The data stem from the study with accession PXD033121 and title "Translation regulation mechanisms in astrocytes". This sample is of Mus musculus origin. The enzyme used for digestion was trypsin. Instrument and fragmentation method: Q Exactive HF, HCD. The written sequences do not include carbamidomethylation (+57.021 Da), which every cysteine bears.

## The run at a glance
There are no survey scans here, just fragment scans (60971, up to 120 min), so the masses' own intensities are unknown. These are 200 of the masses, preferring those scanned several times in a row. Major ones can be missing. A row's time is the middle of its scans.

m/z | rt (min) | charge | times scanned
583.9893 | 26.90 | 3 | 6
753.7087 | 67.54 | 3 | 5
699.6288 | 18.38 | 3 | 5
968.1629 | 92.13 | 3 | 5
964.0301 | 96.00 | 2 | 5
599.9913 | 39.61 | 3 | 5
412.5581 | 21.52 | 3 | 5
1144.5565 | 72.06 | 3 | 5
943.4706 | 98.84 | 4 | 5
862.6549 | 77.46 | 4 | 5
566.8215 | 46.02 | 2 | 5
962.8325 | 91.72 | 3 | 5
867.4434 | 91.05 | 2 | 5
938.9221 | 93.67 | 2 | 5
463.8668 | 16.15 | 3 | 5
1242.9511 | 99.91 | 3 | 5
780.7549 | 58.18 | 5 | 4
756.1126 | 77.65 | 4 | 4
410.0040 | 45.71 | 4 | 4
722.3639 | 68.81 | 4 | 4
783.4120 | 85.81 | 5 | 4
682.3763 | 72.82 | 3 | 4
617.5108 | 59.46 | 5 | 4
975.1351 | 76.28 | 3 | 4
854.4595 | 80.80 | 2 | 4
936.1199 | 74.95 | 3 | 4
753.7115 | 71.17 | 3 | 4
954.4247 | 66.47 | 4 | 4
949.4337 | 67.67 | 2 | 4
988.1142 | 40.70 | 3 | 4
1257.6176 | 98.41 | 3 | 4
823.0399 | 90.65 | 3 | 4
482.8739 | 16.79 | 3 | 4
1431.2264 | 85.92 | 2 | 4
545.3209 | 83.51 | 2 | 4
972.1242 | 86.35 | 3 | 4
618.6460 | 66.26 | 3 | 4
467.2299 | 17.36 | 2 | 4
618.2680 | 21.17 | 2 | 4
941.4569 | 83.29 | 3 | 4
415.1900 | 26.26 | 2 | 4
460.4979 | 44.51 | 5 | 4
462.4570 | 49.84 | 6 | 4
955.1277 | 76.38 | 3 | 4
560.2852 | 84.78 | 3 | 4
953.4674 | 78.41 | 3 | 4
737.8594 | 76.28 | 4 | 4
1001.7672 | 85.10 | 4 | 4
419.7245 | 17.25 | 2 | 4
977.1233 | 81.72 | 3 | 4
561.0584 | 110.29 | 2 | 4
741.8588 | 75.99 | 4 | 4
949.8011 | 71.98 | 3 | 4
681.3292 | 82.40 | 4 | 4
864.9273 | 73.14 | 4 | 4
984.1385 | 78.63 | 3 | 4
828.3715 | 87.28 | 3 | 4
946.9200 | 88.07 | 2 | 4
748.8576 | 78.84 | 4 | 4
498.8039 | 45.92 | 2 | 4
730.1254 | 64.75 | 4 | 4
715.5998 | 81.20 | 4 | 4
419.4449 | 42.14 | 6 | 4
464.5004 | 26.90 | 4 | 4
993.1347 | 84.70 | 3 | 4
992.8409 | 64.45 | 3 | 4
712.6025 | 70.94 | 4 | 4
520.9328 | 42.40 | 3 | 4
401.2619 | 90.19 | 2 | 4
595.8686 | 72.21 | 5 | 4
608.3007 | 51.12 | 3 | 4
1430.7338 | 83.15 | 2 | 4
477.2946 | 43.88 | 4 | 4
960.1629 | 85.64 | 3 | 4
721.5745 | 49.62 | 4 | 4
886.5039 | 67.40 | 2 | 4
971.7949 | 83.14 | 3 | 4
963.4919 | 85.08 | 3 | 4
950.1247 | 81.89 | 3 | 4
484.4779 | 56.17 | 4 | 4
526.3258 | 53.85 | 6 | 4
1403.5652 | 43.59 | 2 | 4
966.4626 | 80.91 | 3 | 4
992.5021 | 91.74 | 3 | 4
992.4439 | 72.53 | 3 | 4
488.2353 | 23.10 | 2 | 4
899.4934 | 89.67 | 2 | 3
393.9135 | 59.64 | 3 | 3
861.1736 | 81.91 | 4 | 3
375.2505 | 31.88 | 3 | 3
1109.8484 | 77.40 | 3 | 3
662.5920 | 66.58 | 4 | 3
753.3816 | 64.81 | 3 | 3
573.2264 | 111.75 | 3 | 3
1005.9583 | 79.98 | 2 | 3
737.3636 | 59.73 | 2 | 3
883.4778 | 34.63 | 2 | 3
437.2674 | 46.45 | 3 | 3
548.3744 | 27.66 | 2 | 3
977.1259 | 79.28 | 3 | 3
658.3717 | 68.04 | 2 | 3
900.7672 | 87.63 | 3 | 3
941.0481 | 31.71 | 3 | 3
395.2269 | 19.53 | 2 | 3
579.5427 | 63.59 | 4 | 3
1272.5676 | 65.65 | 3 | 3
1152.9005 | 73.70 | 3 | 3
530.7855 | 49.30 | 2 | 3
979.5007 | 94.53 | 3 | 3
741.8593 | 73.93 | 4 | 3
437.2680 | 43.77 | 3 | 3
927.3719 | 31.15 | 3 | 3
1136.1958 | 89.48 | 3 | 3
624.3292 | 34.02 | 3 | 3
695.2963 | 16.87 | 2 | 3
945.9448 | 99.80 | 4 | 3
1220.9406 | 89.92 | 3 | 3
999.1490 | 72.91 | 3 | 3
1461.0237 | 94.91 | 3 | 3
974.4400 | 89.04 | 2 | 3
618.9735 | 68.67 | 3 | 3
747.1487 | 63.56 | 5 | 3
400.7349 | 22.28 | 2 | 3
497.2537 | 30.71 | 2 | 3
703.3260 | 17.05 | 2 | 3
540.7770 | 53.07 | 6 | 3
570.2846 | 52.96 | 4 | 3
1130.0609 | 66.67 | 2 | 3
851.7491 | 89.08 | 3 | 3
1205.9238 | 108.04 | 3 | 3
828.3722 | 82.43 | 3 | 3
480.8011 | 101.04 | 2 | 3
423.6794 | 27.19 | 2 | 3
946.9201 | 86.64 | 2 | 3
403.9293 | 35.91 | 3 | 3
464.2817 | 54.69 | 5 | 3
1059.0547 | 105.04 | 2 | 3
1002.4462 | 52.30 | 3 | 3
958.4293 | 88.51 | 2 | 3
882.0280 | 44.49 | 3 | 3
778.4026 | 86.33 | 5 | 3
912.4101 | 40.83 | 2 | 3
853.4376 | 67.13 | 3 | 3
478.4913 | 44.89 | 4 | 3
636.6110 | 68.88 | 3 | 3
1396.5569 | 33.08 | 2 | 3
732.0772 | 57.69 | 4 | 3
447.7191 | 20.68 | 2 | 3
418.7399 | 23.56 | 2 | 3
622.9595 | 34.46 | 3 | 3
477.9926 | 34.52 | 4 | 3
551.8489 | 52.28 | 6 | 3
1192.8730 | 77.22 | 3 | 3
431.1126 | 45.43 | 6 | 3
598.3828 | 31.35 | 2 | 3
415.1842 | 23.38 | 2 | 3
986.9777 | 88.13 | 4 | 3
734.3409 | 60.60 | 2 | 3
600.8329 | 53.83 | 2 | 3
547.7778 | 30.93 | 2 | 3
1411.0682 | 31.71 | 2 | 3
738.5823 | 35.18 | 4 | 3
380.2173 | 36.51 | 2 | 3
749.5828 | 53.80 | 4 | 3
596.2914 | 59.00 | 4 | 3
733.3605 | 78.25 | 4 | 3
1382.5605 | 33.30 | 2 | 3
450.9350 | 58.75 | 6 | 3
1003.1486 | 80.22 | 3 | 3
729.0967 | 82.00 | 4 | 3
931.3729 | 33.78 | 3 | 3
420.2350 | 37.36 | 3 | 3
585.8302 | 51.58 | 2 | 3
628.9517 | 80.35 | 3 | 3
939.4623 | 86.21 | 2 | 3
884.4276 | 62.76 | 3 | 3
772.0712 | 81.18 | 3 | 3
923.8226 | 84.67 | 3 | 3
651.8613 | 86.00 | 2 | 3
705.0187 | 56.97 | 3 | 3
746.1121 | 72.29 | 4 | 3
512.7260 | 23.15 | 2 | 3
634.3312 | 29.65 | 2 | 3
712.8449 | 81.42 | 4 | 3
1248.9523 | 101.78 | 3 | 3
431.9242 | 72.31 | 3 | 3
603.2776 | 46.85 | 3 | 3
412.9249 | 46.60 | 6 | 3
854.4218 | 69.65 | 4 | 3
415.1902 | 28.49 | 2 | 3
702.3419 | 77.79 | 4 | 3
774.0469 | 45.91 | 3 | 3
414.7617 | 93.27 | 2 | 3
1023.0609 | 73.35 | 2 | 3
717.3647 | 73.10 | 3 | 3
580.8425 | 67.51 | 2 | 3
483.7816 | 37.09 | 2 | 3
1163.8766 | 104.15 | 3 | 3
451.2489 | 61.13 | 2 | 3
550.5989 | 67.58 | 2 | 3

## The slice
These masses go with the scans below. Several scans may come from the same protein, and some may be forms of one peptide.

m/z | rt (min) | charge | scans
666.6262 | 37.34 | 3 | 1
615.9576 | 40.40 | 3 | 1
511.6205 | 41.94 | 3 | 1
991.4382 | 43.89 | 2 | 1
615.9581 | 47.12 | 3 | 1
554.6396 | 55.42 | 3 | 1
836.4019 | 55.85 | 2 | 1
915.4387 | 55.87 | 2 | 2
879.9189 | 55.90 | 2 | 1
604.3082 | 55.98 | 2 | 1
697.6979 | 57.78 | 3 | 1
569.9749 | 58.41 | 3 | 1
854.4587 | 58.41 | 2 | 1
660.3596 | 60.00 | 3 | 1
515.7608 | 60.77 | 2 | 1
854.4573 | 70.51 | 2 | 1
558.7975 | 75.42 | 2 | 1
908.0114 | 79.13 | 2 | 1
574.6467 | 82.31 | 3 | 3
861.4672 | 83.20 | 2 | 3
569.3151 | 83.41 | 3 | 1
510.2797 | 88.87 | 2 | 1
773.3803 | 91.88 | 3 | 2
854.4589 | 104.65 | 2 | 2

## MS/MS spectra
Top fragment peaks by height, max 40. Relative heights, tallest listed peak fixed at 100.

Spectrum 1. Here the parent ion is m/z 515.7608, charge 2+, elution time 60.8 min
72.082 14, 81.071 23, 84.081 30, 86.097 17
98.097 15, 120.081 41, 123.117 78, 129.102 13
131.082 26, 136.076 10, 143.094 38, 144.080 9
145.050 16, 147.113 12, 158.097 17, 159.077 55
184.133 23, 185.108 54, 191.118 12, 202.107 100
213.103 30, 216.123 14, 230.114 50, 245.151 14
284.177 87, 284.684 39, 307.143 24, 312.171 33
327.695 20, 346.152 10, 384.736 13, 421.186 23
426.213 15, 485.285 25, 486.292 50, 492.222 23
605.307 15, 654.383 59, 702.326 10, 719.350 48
Annotation: 147.113 y1 +K, 307.143 y2 +C, 421.186 y3 +N, 492.222 y4 +A, 605.307 y5 +L, 719.350 y6 +N, 312.171 b2 +[Delta:H(2)C(2)]-VW, 426.213 b3 +N, 129.102 y1-18, 702.326 y6-17, 98.097 a1, 284.177 a2, 72.082 imm V, 84.081 imm K-17, 86.097 imm L/I
ID: [Delta:H(2)C(2)]-VWNLANCK
Estimated confidence: 80%
Protein: Small ribosomal subunit protein RACK1 (Rack1, P68040), if the peptide is right

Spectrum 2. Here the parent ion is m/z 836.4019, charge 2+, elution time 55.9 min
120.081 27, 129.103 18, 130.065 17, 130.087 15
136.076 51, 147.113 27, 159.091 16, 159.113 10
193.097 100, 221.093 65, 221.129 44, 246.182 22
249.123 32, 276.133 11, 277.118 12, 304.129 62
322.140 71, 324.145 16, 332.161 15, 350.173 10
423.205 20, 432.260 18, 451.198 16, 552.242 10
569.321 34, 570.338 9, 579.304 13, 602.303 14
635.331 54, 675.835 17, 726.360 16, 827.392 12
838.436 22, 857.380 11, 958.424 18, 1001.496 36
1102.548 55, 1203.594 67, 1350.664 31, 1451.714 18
Annotation: 147.113 y1 +K, 246.182 y2 +V, 432.260 y3 +W, 569.321 y4 +H, 1350.664 y10, 675.835 y10(2+), 1451.714 y11 +T, 726.360 y11(2+), 221.093 b2 +GY, 322.140 b3 +T, 129.103 y1-18, 130.087 y1-17, 304.129 b3-18, 193.097 a2, 827.392 parent-18(2+), 324.145 int(HW), 136.076 imm Y, 159.091 imm W
ID: GYTLTSYWMHWVK
Estimated confidence: 99%
Protein: HC protein (HC, A0A0C6E3V3)

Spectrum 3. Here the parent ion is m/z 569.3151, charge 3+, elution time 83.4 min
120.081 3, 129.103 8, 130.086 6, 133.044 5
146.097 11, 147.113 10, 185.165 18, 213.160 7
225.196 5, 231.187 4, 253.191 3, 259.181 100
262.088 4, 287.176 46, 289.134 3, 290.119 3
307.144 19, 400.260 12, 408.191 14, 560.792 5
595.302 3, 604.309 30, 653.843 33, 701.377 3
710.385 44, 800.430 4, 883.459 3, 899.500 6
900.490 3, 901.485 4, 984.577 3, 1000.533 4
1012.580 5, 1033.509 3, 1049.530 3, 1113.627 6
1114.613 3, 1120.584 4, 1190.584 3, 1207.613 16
Annotation: 147.113 y1 +K, 307.144 y2 +C, 408.191 y3 +T, 1120.584 y10, 560.792 y10(2+), 1207.613 y11 +S, 604.309 y11(2+), 653.843 y12(2+) +V, 710.385 y13(2+) +L, 287.176 b2 +[Delta:H(2)C(2)]-FL, 400.260 b3 +L, 129.103 y1-18, 130.086 y1-17, 289.134 y2-18, 290.119 y2-17, 1190.584 y11-17, 595.302 y11-18(2+), 701.377 y13-18(2+), 146.097 a1, 259.181 a2, 185.165 int(LV-28), 213.160 int(LV), 262.088 int(TC), 120.081 imm F, 133.044 imm C(cam)
ID: [Delta:H(2)C(2)]-FLLVSAGDRVTITCK
Estimated confidence: 75%
Protein: Immunoglobulin kappa variable 6-32 (Igkv6-32, A0A140T8N9), if the peptide is right

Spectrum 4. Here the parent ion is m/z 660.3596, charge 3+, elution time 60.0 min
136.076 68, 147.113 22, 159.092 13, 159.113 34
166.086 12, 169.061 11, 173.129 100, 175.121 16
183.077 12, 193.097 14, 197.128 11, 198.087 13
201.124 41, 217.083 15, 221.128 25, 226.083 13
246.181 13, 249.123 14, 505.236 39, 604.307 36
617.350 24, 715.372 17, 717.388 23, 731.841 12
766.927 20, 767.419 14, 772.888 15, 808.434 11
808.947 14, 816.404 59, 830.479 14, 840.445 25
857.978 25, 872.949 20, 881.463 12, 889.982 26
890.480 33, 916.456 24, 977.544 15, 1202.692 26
Annotation: 175.121 y1 +R, 505.236 y5, 604.307 y6 +V, 717.388 y7 +L, 830.479 y8 +L, 977.544 y9 +F, 1202.692 y11 +PK, 766.927 y14(2+) +TQT, 840.445 y15(2+) +M[Oxidation], 889.982 y16(2+) +V, 201.124 b2 +SI, 857.978 y16-64(2+), 881.463 y16-17(2+), 173.129 a2, 890.480 y16(2+)+i
ID: SIVM[Oxidation]TQTPKFLLVSAGDR
Estimated confidence: 99%
Protein: Immunoglobulin kappa variable 6-32 (Igkv6-32, A0A140T8N9)

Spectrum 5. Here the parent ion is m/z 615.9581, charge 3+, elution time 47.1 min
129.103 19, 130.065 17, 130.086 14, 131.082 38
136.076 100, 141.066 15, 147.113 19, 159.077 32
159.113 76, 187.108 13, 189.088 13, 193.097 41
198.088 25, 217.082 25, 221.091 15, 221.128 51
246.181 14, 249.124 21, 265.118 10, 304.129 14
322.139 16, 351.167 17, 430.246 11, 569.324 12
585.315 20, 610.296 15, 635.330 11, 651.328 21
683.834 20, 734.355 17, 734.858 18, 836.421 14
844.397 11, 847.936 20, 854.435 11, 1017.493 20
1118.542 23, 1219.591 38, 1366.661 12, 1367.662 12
Relative to scan 2, the neutral mass is about 174.06 Da heavier. The peaks in common include scan 2's y1, y2 and y4.
Annotation: 147.113 y1 +K, 246.181 y2 +V, 569.324 y4 +HW, 1366.661 y10, 683.834 y10(2+), 734.355 y11(2+) +T, 844.397 y13(2+) +GY, 159.077 b2 +AS, 129.103 y1-18, 130.086 y1-17, 141.066 b2-18, 198.088 b3-18, 131.082 a2, 304.129 int(GYT-18), 322.139 int(GYT), 136.076 imm Y, 734.858 y11(2+)+i, 1367.662 y10+i
ID: ASGYTLTSYWM[Oxidation]HWVK
Estimated confidence: 90%
Protein: HC protein (HC, A0A0C6E3V3)

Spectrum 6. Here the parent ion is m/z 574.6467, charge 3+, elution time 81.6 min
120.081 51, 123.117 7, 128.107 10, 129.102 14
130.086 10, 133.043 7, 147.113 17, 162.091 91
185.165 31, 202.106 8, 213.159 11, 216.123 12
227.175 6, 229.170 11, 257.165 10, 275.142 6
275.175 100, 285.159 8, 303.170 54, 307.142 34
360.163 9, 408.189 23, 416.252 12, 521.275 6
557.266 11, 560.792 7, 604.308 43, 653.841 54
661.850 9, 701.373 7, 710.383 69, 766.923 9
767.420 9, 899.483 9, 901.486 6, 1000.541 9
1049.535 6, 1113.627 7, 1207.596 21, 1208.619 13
Annotation: 147.113 y1 +K, 307.142 y2 +C, 408.189 y3 +T, 521.275 y4 +I, 1049.535 y9, 560.792 y10(2+) +A, 1207.596 y11 +S, 604.308 y11(2+), 653.841 y12(2+) +V, 710.383 y13(2+) +L, 766.923 y14(2+) +L, 303.170 b2 +[Acetyl]-FL, 416.252 b3 +L, 129.102 y1-18, 130.086 y1-17, 701.373 y13-18(2+), 285.159 b2-18, 162.091 a1, 275.175 a2, 185.165 int(LV-28), 213.159 int(LV), 227.175 int(LL), 120.081 imm F, 133.043 imm C(cam), 767.420 y14(2+)+i
ID: [Acetyl]-FLLVSAGDRVTITCK
Estimated confidence: 80%
Protein: Immunoglobulin kappa variable 6-32 (Igkv6-32, A0A140T8N9), if the peptide is right

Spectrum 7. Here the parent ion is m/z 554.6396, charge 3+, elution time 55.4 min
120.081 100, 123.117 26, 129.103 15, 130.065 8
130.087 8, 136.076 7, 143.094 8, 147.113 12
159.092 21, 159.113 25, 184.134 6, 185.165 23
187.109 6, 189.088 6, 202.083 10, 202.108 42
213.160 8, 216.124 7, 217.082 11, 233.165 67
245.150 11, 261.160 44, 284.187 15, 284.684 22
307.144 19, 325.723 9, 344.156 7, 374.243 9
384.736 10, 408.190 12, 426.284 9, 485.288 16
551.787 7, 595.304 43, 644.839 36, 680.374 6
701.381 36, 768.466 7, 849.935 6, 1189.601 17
Annotation: 147.113 y1 +K, 307.144 y2 +C, 408.190 y3 +T, 551.787 y10(2+), 1189.601 y11 +S, 595.304 y11(2+), 644.839 y12(2+) +V, 701.381 y13(2+) +L, 261.160 b2 +FL, 374.243 b3 +L, 129.103 y1-18, 130.087 y1-17, 233.165 a2, 159.113 int(VS-28), 185.165 int(LV-28), 187.109 int(VS), 213.160 int(LV), 120.081 imm F
ID: FLLVSAGD[Dehydrated]RVTITCK
Estimated confidence: 45%
Not ruled out: FLLVSAGDRVT[Dehydrated]ITCK (confidence 40%)
Positional isomers that this scan does not fully resolve.
Protein: Immunoglobulin kappa variable 6-32 (Igkv6-32, A0A140T8N9)

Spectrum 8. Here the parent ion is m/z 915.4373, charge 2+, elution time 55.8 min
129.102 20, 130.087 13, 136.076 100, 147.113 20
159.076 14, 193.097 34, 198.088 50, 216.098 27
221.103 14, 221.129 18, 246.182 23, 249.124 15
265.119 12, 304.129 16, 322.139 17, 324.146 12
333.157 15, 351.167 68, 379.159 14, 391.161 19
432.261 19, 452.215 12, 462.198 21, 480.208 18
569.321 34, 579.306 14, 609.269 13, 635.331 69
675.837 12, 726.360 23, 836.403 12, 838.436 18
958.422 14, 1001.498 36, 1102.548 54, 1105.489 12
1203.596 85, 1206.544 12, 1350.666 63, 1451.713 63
Relative to scan 5, this peptide measures about 15.99 Da lighter. Shared peaks include scan 5's b2, y1, y2 and y4. Shifted by that mass, divided by the ion's charge: that scan's y10 to 1350.666, y10(2+) to 675.837, y11(2+) to 726.360, y13(2+) to 836.403.
Annotation: 147.113 y1 +K, 246.182 y2 +V, 432.261 y3 +W, 569.321 y4 +H, 1350.666 y10, 675.837 y10(2+), 1451.713 y11 +T, 726.360 y11(2+), 836.403 y13(2+) +GY, 159.076 b2 +AS, 216.098 b3 +G, 379.159 b4 +Y, 480.208 b5 +T, 129.102 y1-18, 130.087 y1-17, 198.088 b3-18, 462.198 b5-18, 351.167 a4, 452.215 a5, 265.119 int(YT), 304.129 int(GYT-18), 322.139 int(GYT), 324.146 int(HW), 136.076 imm Y
ID: ASGYTLTSYWMHWVK
Estimated confidence: 99%
Protein: HC protein (HC, A0A0C6E3V3)

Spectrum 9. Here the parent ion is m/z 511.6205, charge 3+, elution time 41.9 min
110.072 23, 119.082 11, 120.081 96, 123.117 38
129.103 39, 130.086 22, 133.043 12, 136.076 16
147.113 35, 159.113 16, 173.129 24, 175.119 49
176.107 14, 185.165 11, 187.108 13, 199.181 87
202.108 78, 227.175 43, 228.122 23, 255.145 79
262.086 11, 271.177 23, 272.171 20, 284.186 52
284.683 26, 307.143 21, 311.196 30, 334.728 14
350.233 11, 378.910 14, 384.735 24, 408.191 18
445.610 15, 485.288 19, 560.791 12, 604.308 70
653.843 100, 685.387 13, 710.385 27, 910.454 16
Annotation: 147.113 y1 +K, 307.143 y2 +C, 408.191 y3 +T, 560.791 y10(2+), 604.308 y11(2+) +S, 653.843 y12(2+) +V, 710.385 y13(2+) +L, 227.175 b2 +LL, 129.103 y1-18, 130.086 y1-17, 199.181 a2, 133.043 imm C(cam)
ID: LLVSAGDRVTITCK
Estimated confidence: 99%
Protein: Immunoglobulin kappa variable 6-32 (Igkv6-32, A0A140T8N9)

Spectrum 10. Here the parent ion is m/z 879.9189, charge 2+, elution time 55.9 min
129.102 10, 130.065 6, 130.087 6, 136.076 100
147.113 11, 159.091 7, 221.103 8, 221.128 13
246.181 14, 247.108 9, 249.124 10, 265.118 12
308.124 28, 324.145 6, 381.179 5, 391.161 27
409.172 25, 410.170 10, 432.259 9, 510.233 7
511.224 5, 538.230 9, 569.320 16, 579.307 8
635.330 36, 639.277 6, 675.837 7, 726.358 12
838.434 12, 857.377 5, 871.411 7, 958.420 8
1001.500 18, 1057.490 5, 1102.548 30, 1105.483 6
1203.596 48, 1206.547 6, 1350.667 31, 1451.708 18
Against scan 8, the neutral mass is about 71.04 Da lighter. Recurring here: scan 8's y1, y2, y3, y4, y10, y10(2+), y11 and y11(2+). Shifted by that mass: scan 8's b4 to 308.124 (b3 here), b5 to 409.172 (b4 here).
Annotation: 147.113 y1 +K, 246.181 y2 +V, 432.259 y3 +W, 569.320 y4 +H, 1350.667 y10, 675.837 y10(2+), 1451.708 y11 +T, 726.358 y11(2+), 308.124 b3 +SGY, 409.172 b4 +T, 129.102 y1-18, 130.087 y1-17, 391.161 b4-18, 381.179 a4, 871.411 parent-17(2+), 247.108 int(YT-18), 265.118 int(YT), 324.145 int(HW), 538.230 int(TSYW), 136.076 imm Y, 159.091 imm W
ID: SGYTLTSYWMHWVK
Estimated confidence: 90%
Protein: HC protein (HC, A0A0C6E3V3)

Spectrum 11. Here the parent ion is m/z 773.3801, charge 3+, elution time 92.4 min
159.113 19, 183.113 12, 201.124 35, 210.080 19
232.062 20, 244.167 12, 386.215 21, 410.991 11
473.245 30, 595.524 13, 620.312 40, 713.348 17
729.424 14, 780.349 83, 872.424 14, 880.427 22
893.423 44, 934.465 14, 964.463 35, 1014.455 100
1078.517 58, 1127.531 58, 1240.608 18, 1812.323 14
Annotation: nothing assigned
ID: unidentified

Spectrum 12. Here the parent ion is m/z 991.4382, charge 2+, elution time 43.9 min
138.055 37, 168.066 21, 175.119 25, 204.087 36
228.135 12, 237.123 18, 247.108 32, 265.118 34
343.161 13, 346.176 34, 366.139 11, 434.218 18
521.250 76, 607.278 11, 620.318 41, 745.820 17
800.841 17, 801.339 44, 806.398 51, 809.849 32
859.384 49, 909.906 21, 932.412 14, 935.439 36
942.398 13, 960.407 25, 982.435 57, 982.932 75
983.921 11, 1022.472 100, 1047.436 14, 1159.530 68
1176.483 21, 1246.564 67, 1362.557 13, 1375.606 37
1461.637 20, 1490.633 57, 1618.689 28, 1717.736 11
Annotation: 175.119 y1 +R, 434.218 y3 +CV, 521.250 y4 +S, 620.318 y5 +V, 806.398 y6 +W, 935.439 y7 +E, 1022.472 y8 +S, 1159.530 y9 +H, 1246.564 y10 +S, 1375.606 y11 +E, 1490.633 y12 +D, 745.820 y12(2+), 1618.689 y13 +Q, 809.849 y13(2+), 859.384 y14(2+) +V, 909.906 y15(2+) +T, 265.118 b2 +YT, 607.278 b5 +VQD, 960.407 b8 +ESH, 1047.436 b9 +S, 1176.483 b10 +E, 1362.557 b11 +W, 1461.637 b12 +V, 800.841 y13-18(2+), 801.339 y13-17(2+), 247.108 b2-18, 346.176 b3-18, 942.398 b8-18, 237.123 a2, 932.412 a8, 982.435 parent-18(2+), 982.932 parent-17(2+), 228.135 int(VQ), 343.161 int(VQD)
ID: YTVQDESHSEWVSCVR
Estimated confidence: 99%
Protein: Small ribosomal subunit protein RACK1 (Rack1, P68040)

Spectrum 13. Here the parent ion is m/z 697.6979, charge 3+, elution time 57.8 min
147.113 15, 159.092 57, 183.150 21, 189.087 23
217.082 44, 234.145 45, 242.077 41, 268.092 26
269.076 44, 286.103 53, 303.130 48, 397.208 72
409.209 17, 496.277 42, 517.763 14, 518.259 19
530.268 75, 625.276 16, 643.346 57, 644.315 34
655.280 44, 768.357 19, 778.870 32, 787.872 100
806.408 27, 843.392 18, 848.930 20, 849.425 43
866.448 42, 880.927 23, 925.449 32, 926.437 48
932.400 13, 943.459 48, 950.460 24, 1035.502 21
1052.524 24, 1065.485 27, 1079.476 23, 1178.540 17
Annotation: nothing assigned
ID: not identified

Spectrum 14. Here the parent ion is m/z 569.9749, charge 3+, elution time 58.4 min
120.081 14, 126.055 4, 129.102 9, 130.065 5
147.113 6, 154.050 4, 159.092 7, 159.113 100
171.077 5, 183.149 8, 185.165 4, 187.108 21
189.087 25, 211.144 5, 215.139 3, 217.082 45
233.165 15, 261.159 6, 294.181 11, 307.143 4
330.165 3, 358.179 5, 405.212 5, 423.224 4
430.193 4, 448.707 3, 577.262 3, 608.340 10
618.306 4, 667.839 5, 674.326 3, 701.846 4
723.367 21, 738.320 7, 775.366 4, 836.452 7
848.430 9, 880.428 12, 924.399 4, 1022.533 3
Annotation: 147.113 y1 +K, 307.143 y2 +C, 618.306 y11(2+), 667.839 y12(2+) +V, 261.159 b2 +FL, 129.102 y1-18, 233.165 a2, 120.081 imm F
ID: FLLVS[Formyl]AGDRVTITCK
Estimated confidence: 15%
Not ruled out: FLLVSAGDRVT[Formyl]ITCK (confidence 10%); FLLVSAGDRVTIT[Formyl]CK (confidence 10%)
Positional isomers that this scan does not fully resolve.
Protein: Immunoglobulin kappa variable 6-32 (Igkv6-32, A0A140T8N9), if the peptide is right

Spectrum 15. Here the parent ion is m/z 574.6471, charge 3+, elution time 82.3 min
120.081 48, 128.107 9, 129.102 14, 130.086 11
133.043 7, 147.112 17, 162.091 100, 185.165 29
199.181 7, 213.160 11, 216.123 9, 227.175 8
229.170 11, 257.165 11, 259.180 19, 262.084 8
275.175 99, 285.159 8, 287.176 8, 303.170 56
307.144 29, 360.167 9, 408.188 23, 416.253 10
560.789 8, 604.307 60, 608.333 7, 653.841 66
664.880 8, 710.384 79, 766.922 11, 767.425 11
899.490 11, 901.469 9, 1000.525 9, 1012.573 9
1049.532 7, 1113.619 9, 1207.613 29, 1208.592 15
Relative to scan 9, this peptide measures about 189.08 Da heavier. Recurring here: that scan's y1, y2, y3, y10(2+), y11(2+), y12(2+) and y13(2+). Shifted by that mass: scan 9's b2 to 416.253 (b3 here).
Annotation: 147.112 y1 +K, 307.144 y2 +C, 408.188 y3 +T, 1049.532 y9, 560.789 y10(2+) +A, 1207.613 y11 +S, 604.307 y11(2+), 653.841 y12(2+) +V, 710.384 y13(2+) +L, 766.922 y14(2+) +L, 303.170 b2 +[Acetyl]-FL, 416.253 b3 +L, 129.102 y1-18, 130.086 y1-17, 285.159 b2-18, 162.091 a1, 275.175 a2, 185.165 int(LV-28), 199.181 int(LL-28), 213.160 int(LV), 227.175 int(LL), 262.084 int(TC), 120.081 imm F, 133.043 imm C(cam), 767.425 y14(2+)+i
ID: [Acetyl]-FLLVSAGDRVTITCK
Estimated confidence: 80%
Protein: Immunoglobulin kappa variable 6-32 (Igkv6-32, A0A140T8N9), if the peptide is right

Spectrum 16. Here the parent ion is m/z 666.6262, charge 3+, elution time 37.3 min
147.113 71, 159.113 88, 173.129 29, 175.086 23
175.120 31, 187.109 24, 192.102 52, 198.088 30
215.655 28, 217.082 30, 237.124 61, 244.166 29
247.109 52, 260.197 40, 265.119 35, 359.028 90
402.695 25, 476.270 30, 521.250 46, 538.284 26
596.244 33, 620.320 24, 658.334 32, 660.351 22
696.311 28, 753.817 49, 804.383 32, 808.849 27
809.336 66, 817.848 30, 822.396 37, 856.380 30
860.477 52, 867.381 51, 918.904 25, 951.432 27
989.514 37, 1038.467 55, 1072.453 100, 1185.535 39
Compared with scan 12, this peptide measures about 15.99 Da heavier. Recurring here: scan 12's b2, y1, y4 and y5. Moved by the same mass, divided by the ion's charge: that scan's y6 to 822.396, y7 to 951.432, y8 to 1038.467, y12(2+) to 753.817, y13(2+) to 817.848.
Annotation: 175.120 y1 +R, 521.250 y4 +SCV, 620.320 y5 +V, 822.396 y6 +W[Oxidation], 951.432 y7 +E, 1038.467 y8 +S, 696.311 y11(2+) +ESH, 753.817 y12(2+) +D, 817.848 y13(2+) +Q, 867.381 y14(2+) +V, 265.119 b2 +YT, 804.383 y6-18, 402.695 y6-18(2+), 808.849 y13-18(2+), 809.336 y13-17(2+), 247.109 b2-18, 237.124 a2, 159.113 int(VS-28), 187.109 int(VS), 217.082 int(ES)
ID: YTVQDESHSEW[Oxidation]VSCVR
Estimated confidence: 90%
Protein: Small ribosomal subunit protein RACK1 (Rack1, P68040)

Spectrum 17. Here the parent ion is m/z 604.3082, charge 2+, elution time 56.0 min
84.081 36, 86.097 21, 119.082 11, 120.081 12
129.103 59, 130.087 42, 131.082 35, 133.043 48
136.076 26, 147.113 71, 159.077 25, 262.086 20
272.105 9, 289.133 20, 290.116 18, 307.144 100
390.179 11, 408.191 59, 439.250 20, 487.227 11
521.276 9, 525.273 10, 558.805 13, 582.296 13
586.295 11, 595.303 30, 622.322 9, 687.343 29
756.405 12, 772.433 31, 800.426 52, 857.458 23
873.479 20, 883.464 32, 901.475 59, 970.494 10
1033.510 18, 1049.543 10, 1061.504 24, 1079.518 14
Relative to scan 9, the neutral mass is about 325.24 Da lighter. The peaks in common include scan 9's y1, y2 and y3.
Annotation: 147.113 y1 +K, 307.144 y2 +C, 408.191 y3 +T, 521.276 y4 +I, 622.322 y5 +T, 439.250 y7(2+) +RV, 1049.543 y9 +GD, 525.273 y9(2+), 159.077 b2 +SA, 487.227 b5 +GDR, 586.295 b6 +V, 687.343 b7 +T, 800.426 b8 +I, 901.475 b9 +T, 1061.504 b10 +C, 129.103 y1-18, 130.087 y1-17, 289.133 y2-18, 290.116 y2-17, 390.179 y3-18, 883.464 b9-18, 131.082 a2, 772.433 a8, 873.479 a9, 1033.510 a10, 595.303 parent-18(2+), 262.086 int(TC), 84.081 imm K-17, 86.097 imm L/I, 133.043 imm C(cam)
ID: SAGDRVTITCK
Estimated confidence: 99%
Protein: Immunoglobulin kappa variable 6-32 (Igkv6-32, A0A140T8N9)

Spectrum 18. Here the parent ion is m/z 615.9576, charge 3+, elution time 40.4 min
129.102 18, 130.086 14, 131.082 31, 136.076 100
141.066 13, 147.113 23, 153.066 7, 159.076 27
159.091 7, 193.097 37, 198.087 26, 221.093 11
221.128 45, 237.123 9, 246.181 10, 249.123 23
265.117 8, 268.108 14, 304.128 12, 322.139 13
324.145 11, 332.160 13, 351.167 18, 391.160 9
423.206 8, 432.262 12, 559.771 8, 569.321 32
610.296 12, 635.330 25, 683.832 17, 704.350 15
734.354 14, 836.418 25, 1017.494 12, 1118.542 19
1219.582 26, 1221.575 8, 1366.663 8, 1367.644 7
Same precursor as scan 5, but 7 min earlier. Shared peaks include that scan's b2, y1, y2, y4, y10, y10(2+) and y11(2+).
Annotation: 147.113 y1 +K, 246.181 y2 +V, 432.262 y3 +W, 569.321 y4 +H, 1366.663 y10, 683.832 y10(2+), 734.354 y11(2+) +T, 159.076 b2 +AS, 129.102 y1-18, 130.086 y1-17, 141.066 b2-18, 198.087 b3-18, 131.082 a2, 193.097 int(GY-28), 221.093 int(GY), 237.123 int(YT-28), 265.117 int(YT), 304.128 int(GYT-18), 322.139 int(GYT), 324.145 int(HW), 136.076 imm Y, 159.091 imm W
ID: ASGYTLTSYWM[Oxidation]HWVK
Estimated confidence: 99%
Protein: HC protein (HC, A0A0C6E3V3)

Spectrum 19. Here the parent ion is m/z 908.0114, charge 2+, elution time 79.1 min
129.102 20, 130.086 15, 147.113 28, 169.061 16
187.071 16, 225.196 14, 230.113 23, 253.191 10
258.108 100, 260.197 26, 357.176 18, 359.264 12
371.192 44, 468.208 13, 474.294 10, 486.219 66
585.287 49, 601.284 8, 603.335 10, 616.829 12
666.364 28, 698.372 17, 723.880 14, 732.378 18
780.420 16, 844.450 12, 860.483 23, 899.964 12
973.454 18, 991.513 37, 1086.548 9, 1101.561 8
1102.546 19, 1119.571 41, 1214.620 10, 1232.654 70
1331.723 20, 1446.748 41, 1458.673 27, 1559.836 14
Annotation: nothing assigned
ID: no peptide assigned

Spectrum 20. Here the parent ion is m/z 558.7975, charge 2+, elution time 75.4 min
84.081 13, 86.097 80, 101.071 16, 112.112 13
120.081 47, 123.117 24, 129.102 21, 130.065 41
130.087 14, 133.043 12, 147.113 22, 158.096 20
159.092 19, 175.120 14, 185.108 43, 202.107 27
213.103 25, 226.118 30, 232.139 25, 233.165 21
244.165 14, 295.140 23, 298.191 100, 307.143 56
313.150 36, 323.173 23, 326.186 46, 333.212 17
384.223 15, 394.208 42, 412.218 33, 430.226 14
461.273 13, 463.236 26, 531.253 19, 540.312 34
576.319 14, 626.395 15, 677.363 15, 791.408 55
Annotation: 147.113 y1 +K, 307.143 y2 +C, 463.236 y4 +GV, 576.319 y5 +L, 677.363 y6 +T, 791.408 y7 +N, 326.186 b2 +[Delta:H(2)C(2)]-LW, 129.102 y1-18, 130.087 y1-17, 112.112 a1, 298.191 a2, 84.081 imm K-17, 86.097 imm L/I, 133.043 imm C(cam), 159.092 imm W
ID: [Delta:H(2)C(2)]-LWNTLGVCK
Estimated confidence: 75%
Protein: Small ribosomal subunit protein RACK1 (Rack1, P68040), if the peptide is right

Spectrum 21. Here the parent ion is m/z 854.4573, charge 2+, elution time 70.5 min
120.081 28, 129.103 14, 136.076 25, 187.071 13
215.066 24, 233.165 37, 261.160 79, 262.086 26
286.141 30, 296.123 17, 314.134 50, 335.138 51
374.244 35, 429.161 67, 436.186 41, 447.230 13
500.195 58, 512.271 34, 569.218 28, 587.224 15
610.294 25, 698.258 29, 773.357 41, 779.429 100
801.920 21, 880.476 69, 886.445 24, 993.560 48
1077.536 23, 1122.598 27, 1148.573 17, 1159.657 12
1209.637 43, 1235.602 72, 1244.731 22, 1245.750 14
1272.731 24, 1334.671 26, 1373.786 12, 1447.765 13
Annotation: nothing assigned
ID: not identified

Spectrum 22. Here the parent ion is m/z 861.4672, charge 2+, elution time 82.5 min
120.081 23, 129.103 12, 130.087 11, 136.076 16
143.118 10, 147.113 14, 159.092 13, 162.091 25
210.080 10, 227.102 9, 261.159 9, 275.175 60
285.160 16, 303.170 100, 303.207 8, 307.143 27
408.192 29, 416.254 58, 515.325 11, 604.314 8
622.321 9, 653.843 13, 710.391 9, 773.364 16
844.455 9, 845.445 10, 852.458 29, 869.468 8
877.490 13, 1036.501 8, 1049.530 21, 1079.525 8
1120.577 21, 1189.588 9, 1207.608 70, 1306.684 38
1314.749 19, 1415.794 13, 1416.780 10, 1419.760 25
Against scan 9, the neutral mass is about 189.08 Da heavier. The peaks in common include scan 9's y1, y2, y3, y11(2+), y12(2+) and y13(2+). Shifted by that mass: scan 9's b2 to 416.254 (b3 here).
Annotation: 147.113 y1 +K, 307.143 y2 +C, 408.192 y3 +T, 622.321 y5 +TI, 877.490 y7 +RV, 1049.530 y9 +GD, 1120.577 y10 +A, 1207.608 y11 +S, 604.314 y11(2+), 1306.684 y12 +V, 653.843 y12(2+), 1419.760 y13 +L, 710.391 y13(2+), 303.170 b2 +[Acetyl]-FL, 416.254 b3 +L, 515.325 b4 +V, 845.445 b8, 1314.749 b12, 1415.794 b13 +T, 129.103 y1-18, 130.087 y1-17, 1189.588 y11-18, 285.160 b2-18, 162.091 a1, 275.175 a2, 852.458 parent-18(2+), 120.081 imm F
ID: [Acetyl]-FLLVSAGDRVTITCK
Estimated confidence: 85%
Protein: Immunoglobulin kappa variable 6-32 (Igkv6-32, A0A140T8N9)

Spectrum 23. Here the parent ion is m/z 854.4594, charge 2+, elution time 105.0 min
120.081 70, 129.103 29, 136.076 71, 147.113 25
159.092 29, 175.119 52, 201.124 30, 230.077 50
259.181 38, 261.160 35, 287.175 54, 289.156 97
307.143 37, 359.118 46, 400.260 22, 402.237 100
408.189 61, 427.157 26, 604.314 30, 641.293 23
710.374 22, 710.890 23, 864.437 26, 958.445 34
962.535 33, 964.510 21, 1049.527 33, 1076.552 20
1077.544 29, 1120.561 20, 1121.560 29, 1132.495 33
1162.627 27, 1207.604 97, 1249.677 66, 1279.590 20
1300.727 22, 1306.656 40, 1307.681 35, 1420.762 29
Against scan 22, this peptide measures about 14.02 Da lighter. Recurring here: that scan's y2, y3, y9, y10, y11, y11(2+), y12 and y13(2+). Shifted by that mass: that scan's b2 to 289.156, b3 to 402.237, b12 to 1300.727.
Annotation: 147.113 y1 +K, 307.143 y2 +C, 408.189 y3 +T, 1049.527 y9, 1120.561 y10 +A, 1207.604 y11 +S, 604.314 y11(2+), 1306.656 y12 +V, 710.374 y13(2+) +L, 289.156 b2 +[Formyl]-FL, 402.237 b3 +L, 1300.727 b12, 129.103 y1-18, 261.160 a2, 201.124 int(VT), 120.081 imm F
ID: [Formyl]-FLLVSAGDRVTITCK
Estimated confidence: 75%
Protein: Immunoglobulin kappa variable 6-32 (Igkv6-32, A0A140T8N9), if the peptide is right

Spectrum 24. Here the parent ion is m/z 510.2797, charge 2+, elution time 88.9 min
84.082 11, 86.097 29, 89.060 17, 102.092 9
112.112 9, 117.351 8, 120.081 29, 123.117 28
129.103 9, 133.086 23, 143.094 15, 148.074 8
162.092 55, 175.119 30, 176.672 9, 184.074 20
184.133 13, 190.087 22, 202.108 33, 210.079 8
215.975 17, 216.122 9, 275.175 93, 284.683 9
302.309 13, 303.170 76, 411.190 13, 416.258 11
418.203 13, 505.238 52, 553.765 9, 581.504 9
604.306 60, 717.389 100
Compared with scan 22, this peptide measures about 702.38 Da lighter. Shared peaks include scan 22's b2 and b3. Shifted by that mass: scan 22's y7 to 175.119 (y1 here), y10 to 418.203 (y4 here), y11 to 505.238 (y5 here), y12 to 604.306 (y6 here), y13 to 717.389 (y7 here).
Annotation: 175.119 y1 +R, 418.203 y4 +AGD, 505.238 y5 +S, 604.306 y6 +V, 717.389 y7 +L, 190.087 b1 +[Acetyl]-F, 303.170 b2 +L, 416.258 b3 +L, 162.092 a1, 275.175 a2, 86.097 imm L/I, 120.081 imm F
ID: [Acetyl]-FLLVSAGDR
Estimated confidence: 85%
Protein: Immunoglobulin kappa variable 6-32 (Igkv6-32, A0A140T8N9)

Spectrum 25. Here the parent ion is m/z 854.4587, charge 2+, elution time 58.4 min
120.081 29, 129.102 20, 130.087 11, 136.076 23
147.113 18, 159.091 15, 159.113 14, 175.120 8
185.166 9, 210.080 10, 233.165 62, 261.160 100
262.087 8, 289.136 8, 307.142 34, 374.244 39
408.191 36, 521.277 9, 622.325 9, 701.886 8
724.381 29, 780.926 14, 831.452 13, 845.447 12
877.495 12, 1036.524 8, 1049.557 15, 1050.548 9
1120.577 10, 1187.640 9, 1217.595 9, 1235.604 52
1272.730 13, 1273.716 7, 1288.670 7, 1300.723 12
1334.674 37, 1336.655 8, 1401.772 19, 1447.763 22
Against scan 22, the neutral mass is about 14.02 Da lighter. Recurring here: scan 22's y1, y2, y3, y5, y7 and y10. Moved by the same mass: scan 22's b12 to 1300.723, b13 to 1401.772.
Annotation: 147.113 y1 +K, 307.142 y2 +C, 408.191 y3 +T, 521.277 y4 +I, 622.325 y5 +T, 877.495 y7 +RV, 1120.577 y10 +AGD, 1235.604 y11 +S[Formyl], 1334.674 y12 +V, 1447.763 y13 +L, 724.381 y13(2+), 780.926 y14(2+) +L, 261.160 b2 +FL, 374.244 b3 +L, 1187.640 b11, 1300.723 b12 +I, 1401.772 b13 +T, 129.102 y1-18, 130.087 y1-17, 1217.595 y11-18, 233.165 a2, 1272.730 a12, 845.447 parent-18(2+), 262.087 int(TC), 120.081 imm F
ID: FLLVS[Formyl]AGDRVTITCK
Estimated confidence: 90%
Protein: Immunoglobulin kappa variable 6-32 (Igkv6-32, A0A140T8N9)

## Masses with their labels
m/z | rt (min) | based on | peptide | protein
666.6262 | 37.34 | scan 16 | YTVQDESHSEW[Oxidation]VSCVR | Rack1
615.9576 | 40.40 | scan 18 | ASGYTLTSYWM[Oxidation]HWVK | HC protein (A0A0C6E3V3)
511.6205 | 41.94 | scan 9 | LLVSAGDRVTITCK | Igkv6-32
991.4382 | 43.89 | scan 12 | YTVQDESHSEWVSCVR | Rack1
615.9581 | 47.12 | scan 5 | ASGYTLTSYWM[Oxidation]HWVK | HC protein (A0A0C6E3V3)
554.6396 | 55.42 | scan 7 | FLLVSAGD[Dehydrated]RVTITCK (site uncertain) | Igkv6-32
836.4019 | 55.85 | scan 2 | GYTLTSYWMHWVK | HC protein (A0A0C6E3V3)
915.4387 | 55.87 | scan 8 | ASGYTLTSYWMHWVK | HC protein (A0A0C6E3V3)
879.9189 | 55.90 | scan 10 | SGYTLTSYWMHWVK | HC protein (A0A0C6E3V3)
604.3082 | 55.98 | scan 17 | SAGDRVTITCK | Igkv6-32
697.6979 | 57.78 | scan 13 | unknown | -
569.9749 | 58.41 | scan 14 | FLLVS[Formyl]AGDRVTITCK (only a guess) | Igkv6-32, if the peptide is right
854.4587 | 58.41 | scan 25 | FLLVS[Formyl]AGDRVTITCK | Igkv6-32
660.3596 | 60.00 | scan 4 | SIVM[Oxidation]TQTPKFLLVSAGDR | Igkv6-32
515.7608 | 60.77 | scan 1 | [Delta:H(2)C(2)]-VWNLANCK (uncertain) | Rack1, if the peptide is right
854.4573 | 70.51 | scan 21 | unknown | -
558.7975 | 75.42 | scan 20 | [Delta:H(2)C(2)]-LWNTLGVCK (uncertain) | Rack1, if the peptide is right
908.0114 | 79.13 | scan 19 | unknown | -
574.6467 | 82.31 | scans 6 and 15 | [Acetyl]-FLLVSAGDRVTITCK (uncertain) | Igkv6-32, if the peptide is right
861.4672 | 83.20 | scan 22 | [Acetyl]-FLLVSAGDRVTITCK | Igkv6-32
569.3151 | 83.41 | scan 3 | [Delta:H(2)C(2)]-FLLVSAGDRVTITCK (uncertain) | Igkv6-32, if the peptide is right
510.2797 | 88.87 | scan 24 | [Acetyl]-FLLVSAGDR | Igkv6-32
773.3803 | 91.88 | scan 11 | unknown | -
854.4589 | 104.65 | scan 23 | [Formyl]-FLLVSAGDRVTITCK (uncertain) | Igkv6-32, if the peptide is right

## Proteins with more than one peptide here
- Scans 2, 5, 8, 10 and 18: 3 peptides of HC protein (HC, A0A0C6E3V3). These scans cover residues 43-57 of its 463 residues.
- Scans 4, 7, 9, 17, 22, 24 and 25: 5 peptides of Immunoglobulin kappa variable 6-32 (Igkv6-32, A0A140T8N9). These scans cover residues 21-44 of its 115 residues. Scans 3, 6, 14, 15 and 23 may belong here too.